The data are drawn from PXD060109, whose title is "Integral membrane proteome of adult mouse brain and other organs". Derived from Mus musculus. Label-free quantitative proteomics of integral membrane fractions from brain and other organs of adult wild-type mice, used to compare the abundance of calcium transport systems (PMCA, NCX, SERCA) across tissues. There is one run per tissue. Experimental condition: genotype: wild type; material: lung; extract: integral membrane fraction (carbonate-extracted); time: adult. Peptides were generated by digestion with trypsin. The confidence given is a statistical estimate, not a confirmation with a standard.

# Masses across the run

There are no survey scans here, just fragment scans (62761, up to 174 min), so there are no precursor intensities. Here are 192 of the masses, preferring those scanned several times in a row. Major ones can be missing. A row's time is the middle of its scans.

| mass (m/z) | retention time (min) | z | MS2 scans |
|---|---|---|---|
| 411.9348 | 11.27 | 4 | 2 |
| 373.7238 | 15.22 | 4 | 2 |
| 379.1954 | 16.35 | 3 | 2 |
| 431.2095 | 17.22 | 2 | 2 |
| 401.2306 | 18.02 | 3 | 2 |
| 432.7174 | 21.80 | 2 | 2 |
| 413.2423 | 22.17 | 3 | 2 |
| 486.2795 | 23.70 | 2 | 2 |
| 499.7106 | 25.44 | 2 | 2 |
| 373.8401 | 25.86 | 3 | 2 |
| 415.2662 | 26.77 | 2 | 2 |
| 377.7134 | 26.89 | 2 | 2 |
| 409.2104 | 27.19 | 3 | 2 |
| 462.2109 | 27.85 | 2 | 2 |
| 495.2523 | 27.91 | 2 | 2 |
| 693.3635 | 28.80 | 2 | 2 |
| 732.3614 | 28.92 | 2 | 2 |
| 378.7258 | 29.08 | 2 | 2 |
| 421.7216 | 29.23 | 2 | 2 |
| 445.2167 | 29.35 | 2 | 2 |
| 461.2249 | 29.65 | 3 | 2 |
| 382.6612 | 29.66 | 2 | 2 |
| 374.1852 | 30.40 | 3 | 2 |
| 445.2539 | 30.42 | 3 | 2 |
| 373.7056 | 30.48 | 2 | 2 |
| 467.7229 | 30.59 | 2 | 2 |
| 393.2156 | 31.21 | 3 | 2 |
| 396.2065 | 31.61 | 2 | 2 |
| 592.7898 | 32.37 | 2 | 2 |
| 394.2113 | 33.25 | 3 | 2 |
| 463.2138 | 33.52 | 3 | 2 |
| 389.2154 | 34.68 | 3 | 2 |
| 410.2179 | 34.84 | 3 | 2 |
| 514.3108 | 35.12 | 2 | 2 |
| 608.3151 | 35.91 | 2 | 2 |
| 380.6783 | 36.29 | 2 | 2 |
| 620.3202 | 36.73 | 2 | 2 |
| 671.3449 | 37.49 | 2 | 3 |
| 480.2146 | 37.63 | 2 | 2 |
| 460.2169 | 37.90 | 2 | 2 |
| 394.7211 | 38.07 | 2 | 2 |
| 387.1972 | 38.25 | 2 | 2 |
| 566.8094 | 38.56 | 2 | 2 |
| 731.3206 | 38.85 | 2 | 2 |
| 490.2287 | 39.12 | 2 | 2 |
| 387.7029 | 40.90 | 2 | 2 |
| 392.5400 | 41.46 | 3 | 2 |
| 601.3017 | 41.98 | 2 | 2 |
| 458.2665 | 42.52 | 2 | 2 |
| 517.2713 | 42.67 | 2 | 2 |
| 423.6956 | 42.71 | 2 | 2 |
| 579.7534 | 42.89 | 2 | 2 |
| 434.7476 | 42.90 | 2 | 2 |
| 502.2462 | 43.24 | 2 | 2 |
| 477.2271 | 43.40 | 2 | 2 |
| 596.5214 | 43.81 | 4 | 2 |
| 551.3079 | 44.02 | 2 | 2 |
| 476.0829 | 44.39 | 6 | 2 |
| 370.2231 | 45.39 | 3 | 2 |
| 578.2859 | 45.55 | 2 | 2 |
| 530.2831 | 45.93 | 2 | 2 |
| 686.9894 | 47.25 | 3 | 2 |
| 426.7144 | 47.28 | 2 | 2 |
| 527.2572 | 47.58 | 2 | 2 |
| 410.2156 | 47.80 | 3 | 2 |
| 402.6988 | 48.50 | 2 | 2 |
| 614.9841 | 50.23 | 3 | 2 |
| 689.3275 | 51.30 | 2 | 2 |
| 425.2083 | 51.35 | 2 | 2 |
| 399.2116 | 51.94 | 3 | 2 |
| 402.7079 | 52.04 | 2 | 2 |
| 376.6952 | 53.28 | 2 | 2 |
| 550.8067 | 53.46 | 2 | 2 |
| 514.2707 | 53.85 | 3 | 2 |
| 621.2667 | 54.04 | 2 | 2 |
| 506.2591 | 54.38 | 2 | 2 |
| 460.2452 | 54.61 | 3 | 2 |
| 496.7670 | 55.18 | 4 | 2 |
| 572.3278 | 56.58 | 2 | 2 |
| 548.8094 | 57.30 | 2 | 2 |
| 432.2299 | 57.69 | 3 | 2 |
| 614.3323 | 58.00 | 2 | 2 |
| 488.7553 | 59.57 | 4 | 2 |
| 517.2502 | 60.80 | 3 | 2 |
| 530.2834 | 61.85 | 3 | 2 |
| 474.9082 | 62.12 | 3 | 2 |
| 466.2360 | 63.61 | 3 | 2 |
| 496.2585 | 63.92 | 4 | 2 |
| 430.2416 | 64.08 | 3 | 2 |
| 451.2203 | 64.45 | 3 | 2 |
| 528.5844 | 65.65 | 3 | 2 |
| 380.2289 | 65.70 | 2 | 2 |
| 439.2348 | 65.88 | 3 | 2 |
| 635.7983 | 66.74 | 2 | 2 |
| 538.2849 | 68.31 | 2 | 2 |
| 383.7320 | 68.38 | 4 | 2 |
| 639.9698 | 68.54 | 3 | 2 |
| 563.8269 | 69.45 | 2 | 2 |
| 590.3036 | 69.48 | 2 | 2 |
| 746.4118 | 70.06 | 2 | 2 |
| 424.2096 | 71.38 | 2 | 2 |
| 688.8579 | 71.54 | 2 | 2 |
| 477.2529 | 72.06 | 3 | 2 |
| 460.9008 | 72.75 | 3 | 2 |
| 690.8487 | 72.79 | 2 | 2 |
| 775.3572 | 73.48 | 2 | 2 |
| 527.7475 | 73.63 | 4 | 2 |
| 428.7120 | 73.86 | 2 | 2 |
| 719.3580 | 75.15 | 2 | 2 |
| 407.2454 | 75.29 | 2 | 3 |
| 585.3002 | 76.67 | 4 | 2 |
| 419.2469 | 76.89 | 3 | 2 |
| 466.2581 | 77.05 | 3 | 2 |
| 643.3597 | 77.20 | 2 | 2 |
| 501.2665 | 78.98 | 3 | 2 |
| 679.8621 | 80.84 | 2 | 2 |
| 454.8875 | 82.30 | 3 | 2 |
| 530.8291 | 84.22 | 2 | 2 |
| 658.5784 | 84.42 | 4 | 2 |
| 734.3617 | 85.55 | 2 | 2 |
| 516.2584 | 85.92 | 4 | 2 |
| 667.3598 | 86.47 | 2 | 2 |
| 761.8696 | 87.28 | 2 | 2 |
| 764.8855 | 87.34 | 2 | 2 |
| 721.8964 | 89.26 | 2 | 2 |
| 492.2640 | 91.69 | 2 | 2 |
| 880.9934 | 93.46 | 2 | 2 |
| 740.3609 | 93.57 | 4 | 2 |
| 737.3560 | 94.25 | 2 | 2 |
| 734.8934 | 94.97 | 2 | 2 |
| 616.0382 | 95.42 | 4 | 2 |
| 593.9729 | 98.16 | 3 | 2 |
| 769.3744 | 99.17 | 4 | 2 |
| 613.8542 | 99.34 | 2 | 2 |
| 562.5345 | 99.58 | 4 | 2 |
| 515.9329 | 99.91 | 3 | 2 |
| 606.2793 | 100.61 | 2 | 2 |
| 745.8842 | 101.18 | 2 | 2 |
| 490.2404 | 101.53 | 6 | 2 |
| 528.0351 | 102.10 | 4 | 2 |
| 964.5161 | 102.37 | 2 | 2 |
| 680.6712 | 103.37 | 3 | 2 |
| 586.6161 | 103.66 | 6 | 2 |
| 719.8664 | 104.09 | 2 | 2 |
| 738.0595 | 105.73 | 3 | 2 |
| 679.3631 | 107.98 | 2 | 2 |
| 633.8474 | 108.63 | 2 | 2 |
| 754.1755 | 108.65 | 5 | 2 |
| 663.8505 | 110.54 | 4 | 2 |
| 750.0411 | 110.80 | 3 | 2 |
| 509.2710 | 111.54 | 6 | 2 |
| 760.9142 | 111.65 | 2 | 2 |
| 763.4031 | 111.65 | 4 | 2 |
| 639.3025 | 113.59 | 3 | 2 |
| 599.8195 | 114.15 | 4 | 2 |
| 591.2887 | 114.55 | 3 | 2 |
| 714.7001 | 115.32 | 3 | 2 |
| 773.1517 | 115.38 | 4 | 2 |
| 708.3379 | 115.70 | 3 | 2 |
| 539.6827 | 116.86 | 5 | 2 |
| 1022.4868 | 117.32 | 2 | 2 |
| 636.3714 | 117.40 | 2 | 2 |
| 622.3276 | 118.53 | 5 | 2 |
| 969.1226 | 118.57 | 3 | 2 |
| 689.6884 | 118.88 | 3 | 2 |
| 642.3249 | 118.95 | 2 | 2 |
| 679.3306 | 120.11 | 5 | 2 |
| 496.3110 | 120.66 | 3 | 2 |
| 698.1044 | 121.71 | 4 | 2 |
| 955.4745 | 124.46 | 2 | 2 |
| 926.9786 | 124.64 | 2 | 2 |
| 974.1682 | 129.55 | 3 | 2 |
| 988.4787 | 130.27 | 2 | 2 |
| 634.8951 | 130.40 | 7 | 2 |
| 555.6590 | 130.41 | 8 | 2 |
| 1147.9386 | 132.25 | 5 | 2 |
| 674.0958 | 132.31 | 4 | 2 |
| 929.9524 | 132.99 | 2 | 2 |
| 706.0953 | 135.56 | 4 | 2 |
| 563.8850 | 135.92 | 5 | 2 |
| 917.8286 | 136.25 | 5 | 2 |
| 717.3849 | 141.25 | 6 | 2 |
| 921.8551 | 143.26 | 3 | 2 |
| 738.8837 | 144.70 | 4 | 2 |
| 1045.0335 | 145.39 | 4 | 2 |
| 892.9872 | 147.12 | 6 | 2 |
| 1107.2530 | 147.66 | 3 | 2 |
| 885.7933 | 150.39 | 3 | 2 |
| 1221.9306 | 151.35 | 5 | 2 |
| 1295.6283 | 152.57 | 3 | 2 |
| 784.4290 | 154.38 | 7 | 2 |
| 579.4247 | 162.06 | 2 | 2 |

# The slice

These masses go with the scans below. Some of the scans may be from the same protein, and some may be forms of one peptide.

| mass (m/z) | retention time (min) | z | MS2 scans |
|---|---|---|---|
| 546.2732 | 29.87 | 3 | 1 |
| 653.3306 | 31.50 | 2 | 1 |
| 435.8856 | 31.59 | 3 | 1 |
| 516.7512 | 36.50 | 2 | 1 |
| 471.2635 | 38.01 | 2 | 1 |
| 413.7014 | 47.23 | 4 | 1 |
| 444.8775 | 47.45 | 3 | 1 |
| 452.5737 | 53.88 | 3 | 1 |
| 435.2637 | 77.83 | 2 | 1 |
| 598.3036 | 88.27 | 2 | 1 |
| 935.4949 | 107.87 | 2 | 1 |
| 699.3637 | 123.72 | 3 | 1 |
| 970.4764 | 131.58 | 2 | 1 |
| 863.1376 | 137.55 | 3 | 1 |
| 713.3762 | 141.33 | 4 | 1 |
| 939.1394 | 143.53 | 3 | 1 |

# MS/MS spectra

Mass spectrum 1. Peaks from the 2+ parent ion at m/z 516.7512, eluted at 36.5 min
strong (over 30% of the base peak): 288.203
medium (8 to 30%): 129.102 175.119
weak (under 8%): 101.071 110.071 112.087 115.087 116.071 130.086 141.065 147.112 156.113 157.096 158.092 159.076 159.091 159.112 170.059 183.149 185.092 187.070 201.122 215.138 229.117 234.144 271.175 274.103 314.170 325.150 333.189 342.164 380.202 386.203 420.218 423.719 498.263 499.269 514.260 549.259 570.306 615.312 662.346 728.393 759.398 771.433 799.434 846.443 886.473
Best match: ADSPLESGTR
Chance of being right: 0.99
Labelled peaks:
- 175.119: y1
- 333.189: y3
- 420.218: y4
- 549.259: y5
- 662.346: y6
- 759.398: y7
- 380.202: y7²⁺
- 423.719: y8²⁺
- 187.070: b2
- 274.103: b3
- 158.092: y1-NH3
- 159.076: a2
- 112.087: R-NH3 immonium

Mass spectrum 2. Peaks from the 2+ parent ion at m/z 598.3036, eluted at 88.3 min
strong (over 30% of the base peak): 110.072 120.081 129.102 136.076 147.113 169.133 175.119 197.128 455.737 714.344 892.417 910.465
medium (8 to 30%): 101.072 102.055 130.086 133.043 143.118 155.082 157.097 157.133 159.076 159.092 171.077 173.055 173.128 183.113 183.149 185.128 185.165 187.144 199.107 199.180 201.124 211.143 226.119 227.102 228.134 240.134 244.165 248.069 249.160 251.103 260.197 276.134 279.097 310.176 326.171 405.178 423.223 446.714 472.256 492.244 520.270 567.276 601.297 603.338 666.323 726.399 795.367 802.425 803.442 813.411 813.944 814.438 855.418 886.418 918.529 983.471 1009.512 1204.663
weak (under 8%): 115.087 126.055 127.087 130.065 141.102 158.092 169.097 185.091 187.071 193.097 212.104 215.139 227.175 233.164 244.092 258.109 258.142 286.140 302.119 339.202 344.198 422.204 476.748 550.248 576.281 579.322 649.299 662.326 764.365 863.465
Best match: GDIPVFQEYK
Chance of being right: 0.99
Labelled peaks:
- 147.113: y1
- 310.176: y2
- 567.276: y4
- 714.344: y5
- 813.411: y6
- 910.465: y7
- 455.737: y7²⁺
- 173.055: b2
- 286.140: b3
- 129.102: y1-H2O
- 130.086: y1-NH3
- 550.248: y4-NH3
- 258.142: a3
- 326.171: internal-DIP
- 344.198: internal-PVF
- 405.178: internal-FQE
- 472.256: internal-PVFQ
- 601.297: internal-PVFQE
- 764.365: internal-PVFQEY
- 101.072: Q immonium
- 102.055: E immonium
- 120.081: F immonium
- 136.076: Y immonium

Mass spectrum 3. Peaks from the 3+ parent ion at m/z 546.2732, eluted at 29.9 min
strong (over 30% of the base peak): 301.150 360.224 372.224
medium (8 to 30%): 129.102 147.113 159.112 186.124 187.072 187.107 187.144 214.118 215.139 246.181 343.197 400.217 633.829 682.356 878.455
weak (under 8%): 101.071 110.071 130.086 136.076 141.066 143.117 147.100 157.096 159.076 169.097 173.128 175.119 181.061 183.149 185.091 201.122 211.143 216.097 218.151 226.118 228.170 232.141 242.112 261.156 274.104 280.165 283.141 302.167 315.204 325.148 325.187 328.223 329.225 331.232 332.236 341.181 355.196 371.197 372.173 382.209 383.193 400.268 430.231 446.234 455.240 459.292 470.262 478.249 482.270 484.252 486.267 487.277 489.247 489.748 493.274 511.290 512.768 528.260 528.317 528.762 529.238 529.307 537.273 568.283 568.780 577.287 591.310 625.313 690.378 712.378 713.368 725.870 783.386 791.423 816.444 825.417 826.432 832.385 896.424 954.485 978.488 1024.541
Against scan 1, this peptide measures about 604.31 Da heavier. Shared peaks include scan 1's b2 and b3. Moved by the same mass, divided by the ion's charge: that scan's y4 to 1024.541 (y10 here), y7²⁺ to 682.356 (y13²⁺ here), y8²⁺ to 725.870 (y14²⁺ here).
Best match: ADSPLESGTRHPQGGK
Chance of being right: 0.99
Labelled peaks:
- 147.113: y1
- 261.156: y3
- 486.267: y5
- 1024.541: y10
- 512.768: y10²⁺
- 577.287: y11²⁺
- 633.829: y12²⁺
- 682.356: y13²⁺
- 455.240: y13³⁺
- 725.870: y14²⁺
- 484.252: y14³⁺
- 783.386: y15²⁺
- 187.072: b2
- 274.104: b3
- 129.102: y1-H2O
- 130.086: y1-NH3
- 186.124: y2-H2O
- 187.107: y2-NH3
- 568.283: y11-H2O²⁺
- 568.780: y11-NH3²⁺
- 625.313: y12-NH3²⁺
- 159.076: a2
- 101.071: Q immonium
- 110.071: H immonium

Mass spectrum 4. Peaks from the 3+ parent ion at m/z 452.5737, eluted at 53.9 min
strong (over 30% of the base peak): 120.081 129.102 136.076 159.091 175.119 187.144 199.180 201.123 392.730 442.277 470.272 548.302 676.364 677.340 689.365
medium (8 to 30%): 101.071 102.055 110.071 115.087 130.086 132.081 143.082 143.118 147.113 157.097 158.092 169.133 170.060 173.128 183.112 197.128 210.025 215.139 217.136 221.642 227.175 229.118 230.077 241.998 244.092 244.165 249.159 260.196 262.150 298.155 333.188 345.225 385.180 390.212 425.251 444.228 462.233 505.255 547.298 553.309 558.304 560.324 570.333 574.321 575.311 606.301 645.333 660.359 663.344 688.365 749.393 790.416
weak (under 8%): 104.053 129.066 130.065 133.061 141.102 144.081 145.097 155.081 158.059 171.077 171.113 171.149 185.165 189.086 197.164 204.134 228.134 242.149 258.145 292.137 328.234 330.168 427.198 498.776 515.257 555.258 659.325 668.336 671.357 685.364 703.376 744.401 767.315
Best match: WKEVQDQPGLR
Chance of being right: 0.99
Labelled peaks:
- 175.119: y1
- 345.225: y3
- 442.277: y4
- 221.642: y4²⁺
- 570.333: y5
- 685.364: y6
- 158.092: b2²⁺
- 444.228: b3
- 671.357: b5
- 425.251: y4-NH3
- 553.309: y5-NH3
- 668.336: y6-NH3
- 298.155: b2-NH3
- 427.198: b3-NH3
- 385.180: b6-NH3²⁺
- 101.071: Q immonium
- 102.055: E immonium
- 159.091: W immonium

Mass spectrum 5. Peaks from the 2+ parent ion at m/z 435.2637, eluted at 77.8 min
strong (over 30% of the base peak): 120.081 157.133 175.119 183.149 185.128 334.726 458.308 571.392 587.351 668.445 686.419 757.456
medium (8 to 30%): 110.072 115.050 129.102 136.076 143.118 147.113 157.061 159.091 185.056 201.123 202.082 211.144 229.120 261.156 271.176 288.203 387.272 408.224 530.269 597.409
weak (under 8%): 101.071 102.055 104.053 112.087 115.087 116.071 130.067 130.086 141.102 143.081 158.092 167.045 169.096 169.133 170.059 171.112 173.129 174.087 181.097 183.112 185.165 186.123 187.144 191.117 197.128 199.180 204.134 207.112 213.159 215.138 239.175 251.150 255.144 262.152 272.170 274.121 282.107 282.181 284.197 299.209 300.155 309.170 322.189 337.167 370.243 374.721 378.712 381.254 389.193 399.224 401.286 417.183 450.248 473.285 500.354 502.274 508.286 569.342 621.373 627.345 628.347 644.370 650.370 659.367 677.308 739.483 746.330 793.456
Best match: SNPLAVLR
Chance of being right: 0.99
Labelled peaks:
- 175.119: y1
- 288.203: y2
- 387.272: y3
- 458.308: y4
- 571.392: y5
- 668.445: y6
- 334.726: y6²⁺
- 202.082: b2
- 158.092: y1-NH3
- 271.176: y2-NH3
- 370.243: y3-NH3
- 185.056: b2-NH3
- 282.107: b3-NH3
- 174.087: a2
- 282.181: internal-PLA
- 284.197: internal-LAV
- 112.087: R-NH3 immonium

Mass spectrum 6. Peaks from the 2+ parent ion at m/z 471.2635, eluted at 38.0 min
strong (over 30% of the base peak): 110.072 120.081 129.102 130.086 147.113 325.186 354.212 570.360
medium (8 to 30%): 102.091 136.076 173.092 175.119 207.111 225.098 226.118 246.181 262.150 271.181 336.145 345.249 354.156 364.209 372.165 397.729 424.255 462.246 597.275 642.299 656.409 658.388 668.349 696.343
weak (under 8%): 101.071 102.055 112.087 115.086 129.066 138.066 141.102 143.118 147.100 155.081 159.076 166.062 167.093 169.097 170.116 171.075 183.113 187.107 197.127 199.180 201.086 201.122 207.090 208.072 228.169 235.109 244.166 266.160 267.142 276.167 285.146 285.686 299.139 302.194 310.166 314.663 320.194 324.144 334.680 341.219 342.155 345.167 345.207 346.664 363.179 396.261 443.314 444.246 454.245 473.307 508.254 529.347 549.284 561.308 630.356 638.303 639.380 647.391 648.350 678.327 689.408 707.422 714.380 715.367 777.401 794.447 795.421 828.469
Best match: FSHPQVVK
Chance of being right: 0.99
Labelled peaks:
- 147.113: y1
- 246.181: y2
- 345.249: y3
- 473.307: y4
- 570.360: y5
- 285.686: y5²⁺
- 707.422: y6
- 354.212: y6²⁺
- 794.447: y7
- 397.729: y7²⁺
- 235.109: b2
- 372.165: b3
- 597.275: b5
- 299.139: b5²⁺
- 696.343: b6
- 795.421: b7
- 129.102: y1-H2O
- 130.086: y1-NH3
- 228.169: y2-H2O
- 354.156: b3-H2O
- 678.327: b6-H2O
- 777.401: b7-H2O
- 207.111: a2
- 668.349: a6
- 225.098: internal-SH
- 226.118: internal-PQ
- 325.186: internal-PQV
- 363.179: internal-HPQ
- 424.255: internal-PQVV
- 462.246: internal-HPQV
- 101.071: Q immonium
- 110.072: H immonium
- 120.081: F immonium

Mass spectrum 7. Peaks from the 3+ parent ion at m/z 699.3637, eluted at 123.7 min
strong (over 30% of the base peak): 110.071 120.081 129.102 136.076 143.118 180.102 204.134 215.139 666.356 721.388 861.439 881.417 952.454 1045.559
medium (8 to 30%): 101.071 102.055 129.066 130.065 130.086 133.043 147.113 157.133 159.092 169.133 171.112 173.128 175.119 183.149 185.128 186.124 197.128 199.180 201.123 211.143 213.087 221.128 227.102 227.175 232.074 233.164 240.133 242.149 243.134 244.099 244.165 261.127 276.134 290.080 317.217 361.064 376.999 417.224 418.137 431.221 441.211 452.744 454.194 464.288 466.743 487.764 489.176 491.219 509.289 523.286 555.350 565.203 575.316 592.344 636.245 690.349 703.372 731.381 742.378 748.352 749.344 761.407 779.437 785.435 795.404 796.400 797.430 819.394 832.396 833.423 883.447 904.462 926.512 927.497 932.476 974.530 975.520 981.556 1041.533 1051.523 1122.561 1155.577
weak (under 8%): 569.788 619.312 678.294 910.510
Best match: IM(ox)TEKELLAVAC(cam)EQFLGK
Chance of being right: 0.99
Labelled peaks:
- 147.113: y1
- 204.134: y2
- 317.217: y3
- 464.288: y4
- 592.344: y5
- 721.388: y6
- 881.417: y7
- 441.211: y7²⁺
- 952.454: y8
- 1051.523: y9
- 1122.561: y10
- 261.127: b2
- 491.219: b4
- 619.312: b5
- 748.352: b6
- 861.439: b7
- 431.221: b7²⁺
- 974.530: b8
- 487.764: b8²⁺
- 1045.559: b9
- 523.286: b9²⁺
- 129.102: y1-H2O
- 130.086: y1-NH3
- 186.124: y2-H2O
- 575.316: y5-NH3
- 703.372: y6-H2O
- 666.356: y12-NH3²⁺
- 197.128: b2-CH4SO
- 981.556: b9-CH4SO
- 143.118: internal-AV-CO
- 157.133: internal-LA-CO
- 171.112: internal-AV
- 185.128: internal-LA
- 199.180: internal-LL-CO
- 215.139: internal-EL-CO
- 227.175: internal-LL
- 232.074: internal-AC(cam)
- 242.149: internal-AVA
- 243.134: internal-EL
- 276.134: internal-QF
- 290.080: internal-C(cam)E
- 418.137: internal-C(cam)EQ
- 489.176: internal-AC(cam)EQ
- 565.203: internal-C(cam)EQF
- 101.071: Q immonium
- 102.055: E immonium
- 120.081: F immonium
- 133.043: C(cam) immonium

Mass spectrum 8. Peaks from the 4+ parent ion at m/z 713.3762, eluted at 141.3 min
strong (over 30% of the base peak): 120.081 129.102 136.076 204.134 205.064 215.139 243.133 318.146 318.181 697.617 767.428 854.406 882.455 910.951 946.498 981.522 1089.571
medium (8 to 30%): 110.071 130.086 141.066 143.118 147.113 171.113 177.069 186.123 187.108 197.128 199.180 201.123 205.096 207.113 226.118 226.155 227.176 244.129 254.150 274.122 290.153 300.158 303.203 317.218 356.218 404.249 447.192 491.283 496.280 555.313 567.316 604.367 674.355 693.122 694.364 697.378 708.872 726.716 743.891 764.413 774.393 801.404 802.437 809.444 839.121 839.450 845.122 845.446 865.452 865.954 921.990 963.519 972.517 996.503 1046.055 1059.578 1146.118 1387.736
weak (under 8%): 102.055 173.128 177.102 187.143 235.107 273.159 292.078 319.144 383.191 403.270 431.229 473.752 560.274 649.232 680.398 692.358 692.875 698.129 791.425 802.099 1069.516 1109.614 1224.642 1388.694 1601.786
Best match: M(ox)GIEILSFTIKDVYDKVDYLSSLGK
Chance of being right: 0.99
Labelled peaks:
- 147.113: y1
- 204.134: y2
- 317.218: y3
- 404.249: y4
- 491.283: y5
- 604.367: y6
- 767.428: y7
- 882.455: y8
- 981.522: y9
- 1109.614: y10
- 555.313: y10²⁺
- 1224.642: y11
- 694.364: y12²⁺
- 743.891: y13²⁺
- 1601.786: y14
- 801.404: y14²⁺
- 865.452: y15²⁺
- 921.990: y16²⁺
- 972.517: y17²⁺
- 1046.055: y18²⁺
- 1089.571: y19²⁺
- 726.716: y19³⁺
- 1146.118: y20²⁺
- 764.413: y20³⁺
- 802.099: y21³⁺
- 845.122: y22³⁺
- 205.064: b2
- 318.146: b3
- 447.192: b4
- 560.274: b5
- 129.102: y1-H2O
- 130.086: y1-NH3
- 186.123: y2-H2O
- 187.108: y2-NH3
- 963.519: y9-H2O
- 141.066: b2-CH4SO
- 254.150: b3-CH4SO
- 383.191: b4-CH4SO
- 674.355: b12-NH3²⁺
- 177.069: a2
- 290.153: a3
- 697.378: precursor-CH4SO⁴⁺
- 708.872: precursor-H2O⁴⁺
- 143.118: internal-GI-CO
- 171.113: internal-GI
- 173.128: internal-LS-CO
- 187.143: internal-TI-CO
- 197.128: internal-TI-H2O
- 199.180: internal-IL-CO
- 201.123: internal-LS
- 207.113: internal-SF-CO
- 215.139: internal-TI
- 227.176: internal-IL
- 235.107: internal-SF
- 243.133: internal-IE
- 244.129: internal-KD
- 356.218: internal-IEI
- 102.055: E immonium
- 120.081: F immonium
- 136.076: Y immonium
- 802.437: y21³⁺+i
- 865.954: y15²⁺+i
Probably co-isolated: FGIIC(cam)MEDLIHEIYTVGK [z=3] - b2 205.096, y3 303.203, b3 318.181, y5 567.316, y6 680.398, y7 809.444, y8 946.498, y9 1059.578

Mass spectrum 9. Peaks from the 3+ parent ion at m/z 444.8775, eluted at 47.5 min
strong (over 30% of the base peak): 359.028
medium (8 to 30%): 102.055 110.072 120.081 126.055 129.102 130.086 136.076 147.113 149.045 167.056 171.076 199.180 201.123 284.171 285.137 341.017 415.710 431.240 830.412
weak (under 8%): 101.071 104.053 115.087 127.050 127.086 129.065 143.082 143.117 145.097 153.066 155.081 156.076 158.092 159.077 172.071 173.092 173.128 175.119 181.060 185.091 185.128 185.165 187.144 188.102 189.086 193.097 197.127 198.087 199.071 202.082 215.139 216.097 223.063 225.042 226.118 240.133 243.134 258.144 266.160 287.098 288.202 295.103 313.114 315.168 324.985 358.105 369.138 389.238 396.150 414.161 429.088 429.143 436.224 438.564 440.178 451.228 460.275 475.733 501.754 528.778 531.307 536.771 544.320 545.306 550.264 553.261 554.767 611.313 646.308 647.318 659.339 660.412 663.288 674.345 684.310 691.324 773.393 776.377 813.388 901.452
Best match: ESNTAGNDIFHK
Chance of being right: 0.99
Labelled peaks:
- 147.113: y1
- 284.171: y2
- 431.240: y3
- 544.320: y4
- 773.393: y6
- 830.412: y7
- 415.710: y7²⁺
- 901.452: y8
- 451.228: y8²⁺
- 501.754: y9²⁺
- 129.102: y1-H2O
- 130.086: y1-NH3
- 266.160: y2-H2O
- 813.388: y7-NH3
- 550.264: y10-NH3²⁺
- 199.071: b2-H2O
- 313.114: b3-H2O
- 414.161: b4-H2O
- 102.055: a1
- 189.086: a2
- 287.098: internal-GND
- 110.072: H immonium
- 120.081: F immonium

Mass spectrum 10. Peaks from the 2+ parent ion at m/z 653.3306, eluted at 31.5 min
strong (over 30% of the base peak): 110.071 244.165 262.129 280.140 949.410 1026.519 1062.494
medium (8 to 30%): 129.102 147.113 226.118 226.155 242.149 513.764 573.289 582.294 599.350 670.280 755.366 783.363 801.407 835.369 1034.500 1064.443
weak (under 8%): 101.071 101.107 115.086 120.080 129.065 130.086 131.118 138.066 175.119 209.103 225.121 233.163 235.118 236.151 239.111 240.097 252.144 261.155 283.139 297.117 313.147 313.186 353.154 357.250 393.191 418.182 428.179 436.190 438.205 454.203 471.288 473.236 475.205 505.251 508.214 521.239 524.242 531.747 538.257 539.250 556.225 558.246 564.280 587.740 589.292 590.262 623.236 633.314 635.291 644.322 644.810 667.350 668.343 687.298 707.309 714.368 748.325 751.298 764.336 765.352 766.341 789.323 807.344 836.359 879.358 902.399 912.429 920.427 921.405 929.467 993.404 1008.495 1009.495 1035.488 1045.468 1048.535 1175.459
Best match: AAHPQSDGANLPK
Chance of being right: 0.99
Labelled peaks:
- 147.113: y1
- 244.165: y2
- 357.250: y3
- 471.288: y4
- 599.350: y6
- 801.407: y8
- 929.467: y9
- 1026.519: y10
- 513.764: y10²⁺
- 582.294: y11²⁺
- 280.140: b3
- 505.251: b5
- 707.309: b7
- 764.336: b8
- 835.369: b9
- 949.410: b10
- 475.205: b10²⁺
- 1062.494: b11
- 531.747: b11²⁺
- 129.102: y1-H2O
- 130.086: y1-NH3
- 226.155: y2-H2O
- 1009.495: y10-NH3
- 573.289: y11-H2O²⁺
- 262.129: b3-H2O
- 1045.468: b11-NH3
- 115.086: a2
- 252.144: a3
- 1034.500: a11
- 644.322: precursor-H2O²⁺
- 129.065: internal-GA
- 209.103: internal-AH
- 226.118: internal-PQ
- 235.118: internal-HP
- 428.179: internal-PQSD
- 101.071: Q immonium
- 101.107: K immonium
- 110.071: H immonium

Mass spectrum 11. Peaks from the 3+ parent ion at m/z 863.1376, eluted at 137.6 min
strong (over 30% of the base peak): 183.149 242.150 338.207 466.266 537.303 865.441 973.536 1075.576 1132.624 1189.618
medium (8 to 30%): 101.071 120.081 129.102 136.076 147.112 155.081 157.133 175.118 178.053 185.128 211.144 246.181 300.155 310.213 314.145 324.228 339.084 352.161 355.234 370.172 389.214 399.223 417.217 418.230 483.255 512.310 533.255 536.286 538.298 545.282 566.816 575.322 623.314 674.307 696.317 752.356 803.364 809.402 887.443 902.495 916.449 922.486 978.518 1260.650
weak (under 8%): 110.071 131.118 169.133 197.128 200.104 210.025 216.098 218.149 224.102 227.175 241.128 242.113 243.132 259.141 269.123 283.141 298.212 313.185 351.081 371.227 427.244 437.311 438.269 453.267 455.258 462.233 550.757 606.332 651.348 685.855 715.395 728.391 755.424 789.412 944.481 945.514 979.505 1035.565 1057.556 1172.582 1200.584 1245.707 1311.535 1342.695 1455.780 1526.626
Best match: ALDVLKDFAPGSQLPILLYDGDVK
Chance of being right: 0.99
Labelled peaks:
- 147.112: y1
- 246.181: y2
- 418.230: y4
- 533.255: y5
- 696.317: y6
- 809.402: y7
- 922.486: y8
- 1035.565: y9
- 1132.624: y10
- 566.816: y10²⁺
- 1245.707: y11
- 185.128: b2
- 300.155: b3
- 399.223: b4
- 512.310: b5
- 755.424: b7
- 902.495: b8
- 973.536: b9
- 1342.695: b13
- 1455.780: b14
- 728.391: b14²⁺
- 129.102: y1-H2O
- 157.133: a2
- 371.227: a4
- 224.102: internal-PGS-H2O
- 242.113: internal-PGS
- 324.228: internal-LPI
- 370.172: internal-PGSQ
- 437.311: internal-LPIL
- 462.233: internal-KDFA
- 483.255: internal-PGSQL
- 101.071: Q immonium
- 120.081: F immonium
- 136.076: Y immonium

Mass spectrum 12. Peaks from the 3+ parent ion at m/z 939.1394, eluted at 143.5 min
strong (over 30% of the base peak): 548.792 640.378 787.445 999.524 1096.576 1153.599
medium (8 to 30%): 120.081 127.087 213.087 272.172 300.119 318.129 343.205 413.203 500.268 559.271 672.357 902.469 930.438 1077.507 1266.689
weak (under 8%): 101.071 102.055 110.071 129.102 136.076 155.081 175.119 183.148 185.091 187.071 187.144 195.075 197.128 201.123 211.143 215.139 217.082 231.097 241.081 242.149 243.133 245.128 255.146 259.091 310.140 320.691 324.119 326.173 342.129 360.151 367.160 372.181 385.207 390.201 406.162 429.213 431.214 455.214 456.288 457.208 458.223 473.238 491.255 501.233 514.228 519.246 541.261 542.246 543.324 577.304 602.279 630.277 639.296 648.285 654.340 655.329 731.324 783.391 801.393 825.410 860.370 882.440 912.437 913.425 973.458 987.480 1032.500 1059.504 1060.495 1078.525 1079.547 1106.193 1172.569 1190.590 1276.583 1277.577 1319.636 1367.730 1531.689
Best match: TDTLQIEEFLEETLGPPDFPSLAPR
Chance of being right: 0.99
Labelled peaks:
- 175.119: y1
- 272.172: y2
- 343.205: y3
- 456.288: y4
- 543.324: y5
- 640.378: y6
- 320.691: y6²⁺
- 787.445: y7
- 902.469: y8
- 999.524: y9
- 500.268: y9²⁺
- 1096.576: y10
- 548.792: y10²⁺
- 1153.599: y11
- 577.304: y11²⁺
- 1266.689: y12
- 1367.730: y13
- 217.082: b2
- 318.129: b3
- 431.214: b4
- 559.271: b5
- 672.357: b6
- 801.393: b7
- 930.438: b8
- 1077.507: b9
- 1190.590: b10
- 1319.636: b11
- 255.146: y2-NH3
- 491.255: y9-H2O²⁺
- 1079.547: y10-NH3
- 300.119: b3-H2O
- 413.203: b4-H2O
- 541.261: b5-H2O
- 542.246: b5-NH3
- 654.340: b6-H2O
- 655.329: b6-NH3
- 783.391: b7-H2O
- 912.437: b8-H2O
- 1059.504: b9-H2O
- 127.087: internal-GP-CO
- 155.081: internal-GP
- 185.091: internal-PS
- 187.144: internal-TL-CO
- 197.128: internal-TL-H2O
- 201.123: internal-SL
- 213.087: internal-PD
- 215.139: internal-TL
- 231.097: internal-ET
- 241.081: internal-EE-H2O
- 242.149: internal-LQ
- 243.133: internal-IE
- 245.128: internal-FP
- 259.091: internal-EE
- 310.140: internal-PPD
- 367.160: internal-GPPD
- 390.201: internal-EFL
- 406.162: internal-EEF
- 457.208: internal-PPDF
- 458.223: internal-DTLQ
- 519.246: internal-IEEF
- 101.071: Q immonium
- 102.055: E immonium
- 120.081: F immonium

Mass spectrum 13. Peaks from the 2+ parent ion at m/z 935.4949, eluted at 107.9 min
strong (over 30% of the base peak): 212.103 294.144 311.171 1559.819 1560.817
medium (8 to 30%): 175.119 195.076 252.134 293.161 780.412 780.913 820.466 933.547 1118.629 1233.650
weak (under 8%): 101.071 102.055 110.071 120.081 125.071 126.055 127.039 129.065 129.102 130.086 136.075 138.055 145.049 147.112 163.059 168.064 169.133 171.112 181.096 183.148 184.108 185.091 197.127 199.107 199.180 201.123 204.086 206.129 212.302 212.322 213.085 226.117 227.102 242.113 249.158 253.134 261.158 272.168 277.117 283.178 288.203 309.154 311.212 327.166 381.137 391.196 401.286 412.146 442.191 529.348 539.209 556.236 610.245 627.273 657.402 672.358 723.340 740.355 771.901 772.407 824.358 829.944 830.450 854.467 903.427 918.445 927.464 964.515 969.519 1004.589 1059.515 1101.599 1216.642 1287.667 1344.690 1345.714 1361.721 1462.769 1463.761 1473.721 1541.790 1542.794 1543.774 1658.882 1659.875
Best match: NPVPTQDNALYQQLLR
Chance of being right: 0.99
Labelled peaks:
- 175.119: y1
- 288.203: y2
- 401.286: y3
- 529.348: y4
- 657.402: y5
- 820.466: y6
- 933.547: y7
- 1004.589: y8
- 1118.629: y9
- 1233.650: y10
- 1361.721: y11
- 1462.769: y12
- 1559.819: y13
- 780.412: y13²⁺
- 1658.882: y14
- 829.944: y14²⁺
- 212.103: b2
- 311.171: b3
- 1101.599: y9-NH3
- 1216.642: y10-NH3
- 1344.690: y11-NH3
- 672.358: y11-H2O²⁺
- 1541.790: y13-H2O
- 1542.794: y13-NH3
- 771.901: y13-NH3²⁺
- 195.076: b2-NH3
- 293.161: b3-H2O
- 294.144: b3-NH3
- 391.196: b4-NH3
- 184.108: a2
- 283.178: a3
- 169.133: internal-PV-CO
- 171.112: internal-PT-CO
- 181.096: internal-PT-H2O
- 197.127: internal-PV
- 199.107: internal-PT
- 309.154: internal-PTQ-H2O
- 327.166: internal-PTQ
- 442.191: internal-PTQD
- 556.236: internal-PTQDN
- 627.273: internal-PTQDNA
- 101.071: Q immonium
- 136.075: Y immonium
- 772.407: y13-NH3²⁺+i
- 780.913: y13²⁺+i
- 830.450: y14²⁺+i
- 1463.761: y12+i
- 1560.817: y13+i
- 1659.875: y14+i

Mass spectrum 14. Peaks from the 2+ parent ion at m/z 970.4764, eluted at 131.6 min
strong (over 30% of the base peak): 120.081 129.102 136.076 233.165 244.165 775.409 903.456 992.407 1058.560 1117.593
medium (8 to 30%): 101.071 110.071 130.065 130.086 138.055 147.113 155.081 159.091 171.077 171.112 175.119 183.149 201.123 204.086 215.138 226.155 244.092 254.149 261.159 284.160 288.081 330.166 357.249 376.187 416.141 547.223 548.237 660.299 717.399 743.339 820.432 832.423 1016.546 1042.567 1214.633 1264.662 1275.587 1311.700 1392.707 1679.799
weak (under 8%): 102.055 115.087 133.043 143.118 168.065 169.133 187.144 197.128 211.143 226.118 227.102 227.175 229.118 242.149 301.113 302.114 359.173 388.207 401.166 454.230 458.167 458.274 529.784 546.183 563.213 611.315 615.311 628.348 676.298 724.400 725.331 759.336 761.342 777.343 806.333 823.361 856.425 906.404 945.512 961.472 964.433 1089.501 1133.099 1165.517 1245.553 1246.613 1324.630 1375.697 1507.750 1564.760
Best match: FLDGDQFTLADC(cam)SLLPK
Chance of being right: 0.99
Labelled peaks:
- 147.113: y1
- 244.165: y2
- 357.249: y3
- 717.399: y6
- 832.423: y7
- 903.456: y8
- 1016.546: y9
- 1117.593: y10
- 1264.662: y11
- 1392.707: y12
- 1507.750: y13
- 1564.760: y14
- 1679.799: y15
- 261.159: b2
- 376.187: b3
- 548.237: b5
- 676.298: b6
- 823.361: b7
- 129.102: y1-H2O
- 130.086: y1-NH3
- 226.155: y2-H2O
- 1375.697: y12-NH3
- 806.333: b7-NH3
- 906.404: b8-H2O
- 233.165: a2
- 961.472: precursor-H2O²⁺
- 288.081: internal-DGD
- 301.113: internal-GDQ
- 401.166: internal-LDGD
- 416.141: internal-DGDQ
- 101.071: Q immonium
- 120.081: F immonium
- 133.043: C(cam) immonium

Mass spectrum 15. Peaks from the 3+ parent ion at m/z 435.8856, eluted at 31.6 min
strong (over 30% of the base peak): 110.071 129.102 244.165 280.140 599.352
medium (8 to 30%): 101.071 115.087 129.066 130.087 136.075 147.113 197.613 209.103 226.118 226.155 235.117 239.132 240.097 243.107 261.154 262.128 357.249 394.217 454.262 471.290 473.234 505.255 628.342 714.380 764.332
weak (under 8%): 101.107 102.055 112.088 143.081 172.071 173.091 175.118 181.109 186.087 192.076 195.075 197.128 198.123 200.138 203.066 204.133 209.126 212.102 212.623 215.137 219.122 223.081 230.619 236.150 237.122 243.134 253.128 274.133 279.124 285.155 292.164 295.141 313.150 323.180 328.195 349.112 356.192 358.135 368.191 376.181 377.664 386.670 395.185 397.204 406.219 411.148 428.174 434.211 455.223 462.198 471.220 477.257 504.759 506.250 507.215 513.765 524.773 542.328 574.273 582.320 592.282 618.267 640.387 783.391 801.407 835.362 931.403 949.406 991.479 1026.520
Same neutral mass as scan 10, at another charge and at about the same time. The peaks in common include that scan's y1, y2, y3, y4, y6, y8, y10 and y10²⁺.
Best match: AAHPQSDGANLPK
Chance of being right: 0.90
Labelled peaks:
- 147.113: y1
- 244.165: y2
- 357.249: y3
- 471.290: y4
- 236.150: y4²⁺
- 542.328: y5
- 599.352: y6
- 714.380: y7
- 801.407: y8
- 1026.520: y10
- 513.765: y10²⁺
- 143.081: b2
- 280.140: b3
- 505.255: b5
- 253.128: b5²⁺
- 592.282: b6
- 764.332: b8
- 835.362: b9
- 949.406: b10
- 129.102: y1-H2O
- 130.087: y1-NH3
- 226.155: y2-H2O
- 454.262: y4-NH3
- 582.320: y6-NH3
- 783.391: y8-H2O
- 504.759: y10-H2O²⁺
- 262.128: b3-H2O
- 574.273: b6-H2O
- 931.403: b10-H2O
- 115.087: a2
- 477.257: a5
- 129.066: internal-GA
- 181.109: internal-AH-CO
- 186.087: internal-AN
- 198.123: internal-PQ-CO
- 203.066: internal-SD
- 209.103: internal-AH
- 226.118: internal-PQ
- 235.117: internal-HP
- 243.107: internal-GAN
- 295.141: internal-PQS-H2O
- 313.150: internal-PQS
- 356.192: internal-GANL
- 358.135: internal-DGAN
- 428.174: internal-PQSD
- 434.211: internal-AHPQ
- 101.071: Q immonium
- 101.107: K immonium
- 110.071: H immonium

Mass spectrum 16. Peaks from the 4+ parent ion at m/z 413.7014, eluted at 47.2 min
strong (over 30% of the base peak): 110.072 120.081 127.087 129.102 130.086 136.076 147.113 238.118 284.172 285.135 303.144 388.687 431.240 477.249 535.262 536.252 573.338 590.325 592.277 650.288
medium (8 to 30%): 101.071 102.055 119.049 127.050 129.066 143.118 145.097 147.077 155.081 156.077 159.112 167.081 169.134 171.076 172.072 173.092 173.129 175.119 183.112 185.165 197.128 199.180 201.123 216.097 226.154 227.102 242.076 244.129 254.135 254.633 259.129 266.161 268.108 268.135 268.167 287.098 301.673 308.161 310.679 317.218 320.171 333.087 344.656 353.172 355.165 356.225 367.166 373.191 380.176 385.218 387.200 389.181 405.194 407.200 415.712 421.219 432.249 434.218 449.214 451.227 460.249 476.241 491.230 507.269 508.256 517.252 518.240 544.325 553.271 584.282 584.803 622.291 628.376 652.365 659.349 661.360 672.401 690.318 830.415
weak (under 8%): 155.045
Relative to scan 9, the neutral mass is about 319.17 Da heavier. Recurring here: scan 9's y1, y2, y3, y4, y7, y7²⁺ and y8²⁺.
Best match: YRESNTAGNDIFHK
Chance of being right: 0.99
Labelled peaks:
- 147.113: y1
- 284.172: y2
- 431.240: y3
- 544.325: y4
- 659.349: y5
- 387.200: y6²⁺
- 830.415: y7
- 415.712: y7²⁺
- 451.227: y8²⁺
- 320.171: b2
- 449.214: b3
- 650.288: b5
- 129.102: y1-H2O
- 130.086: y1-NH3
- 266.161: y2-H2O
- 407.200: y7-NH3²⁺
- 303.144: b2-NH3
- 518.240: b4-H2O
- 367.166: b6-H2O²⁺
- 421.219: a3
- 622.291: a5
- 287.098: internal-GND
- 102.055: E immonium
- 110.072: H immonium
- 120.081: F immonium
- 136.076: Y immonium
Probably co-isolated: YRNTLDC(cam)GLK [z=3] - y3 317.218, b3 434.218, y4 477.249, b4 535.262, y5 592.277

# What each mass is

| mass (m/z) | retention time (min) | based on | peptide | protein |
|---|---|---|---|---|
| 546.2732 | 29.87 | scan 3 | ADSPLESGTRHPQGGK | Gpihbp1 |
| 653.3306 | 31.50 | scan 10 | AAHPQSDGANLPK | Gpihbp1 |
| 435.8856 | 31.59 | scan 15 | AAHPQSDGANLPK | Gpihbp1 |
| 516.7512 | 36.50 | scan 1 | ADSPLESGTR | Gpihbp1 |
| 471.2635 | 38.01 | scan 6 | FSHPQVVK | Gpihbp1 |
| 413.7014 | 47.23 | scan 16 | YRESNTAGNDIFHK | Clic3 |
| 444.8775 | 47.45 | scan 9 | ESNTAGNDIFHK | Clic3 |
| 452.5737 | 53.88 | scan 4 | WKEVQDQPGLR | H6pd |
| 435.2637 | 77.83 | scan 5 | SNPLAVLR | Abhd4 |
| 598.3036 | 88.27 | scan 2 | GDIPVFQEYK | Cyp2e1 |
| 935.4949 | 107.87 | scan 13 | NPVPTQDNALYQQLLR | Clic3 |
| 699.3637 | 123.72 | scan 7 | IM(ox)TEKELLAVAC(cam)EQFLGK | Flot2 |
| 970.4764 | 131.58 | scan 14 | FLDGDQFTLADC(cam)SLLPK | Clic3 |
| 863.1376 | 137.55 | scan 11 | ALDVLKDFAPGSQLPILLYDGDVK | Clic3 |
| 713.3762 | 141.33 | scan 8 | M(ox)GIEILSFTIKDVYDKVDYLSSLGK | Flot2 |
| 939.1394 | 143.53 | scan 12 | TDTLQIEEFLEETLGPPDFPSLAPR | Clic3 |

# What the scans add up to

- Scans 1, 3, 6, 10 and 15: 4 peptides of Glycosylphosphatidylinositol-anchored high density lipoprotein-binding protein 1 (Gpihbp1, Q9D1N2). These scans cover residues 153-189 of its 228 residues.
- Scans 7 and 8: 2 peptides of Flotillin-2 (Flot2, Q60634). These scans cover residues 77-94 and 145-169 of its 428 residues.
- Scans 9, 11, 12, 13, 14 and 16: 6 peptides of Chloride intracellular channel protein 3 (Clic3, Q9D7P7). These scans cover residues 50-112, 119-134 and 164-180 of its 237 residues.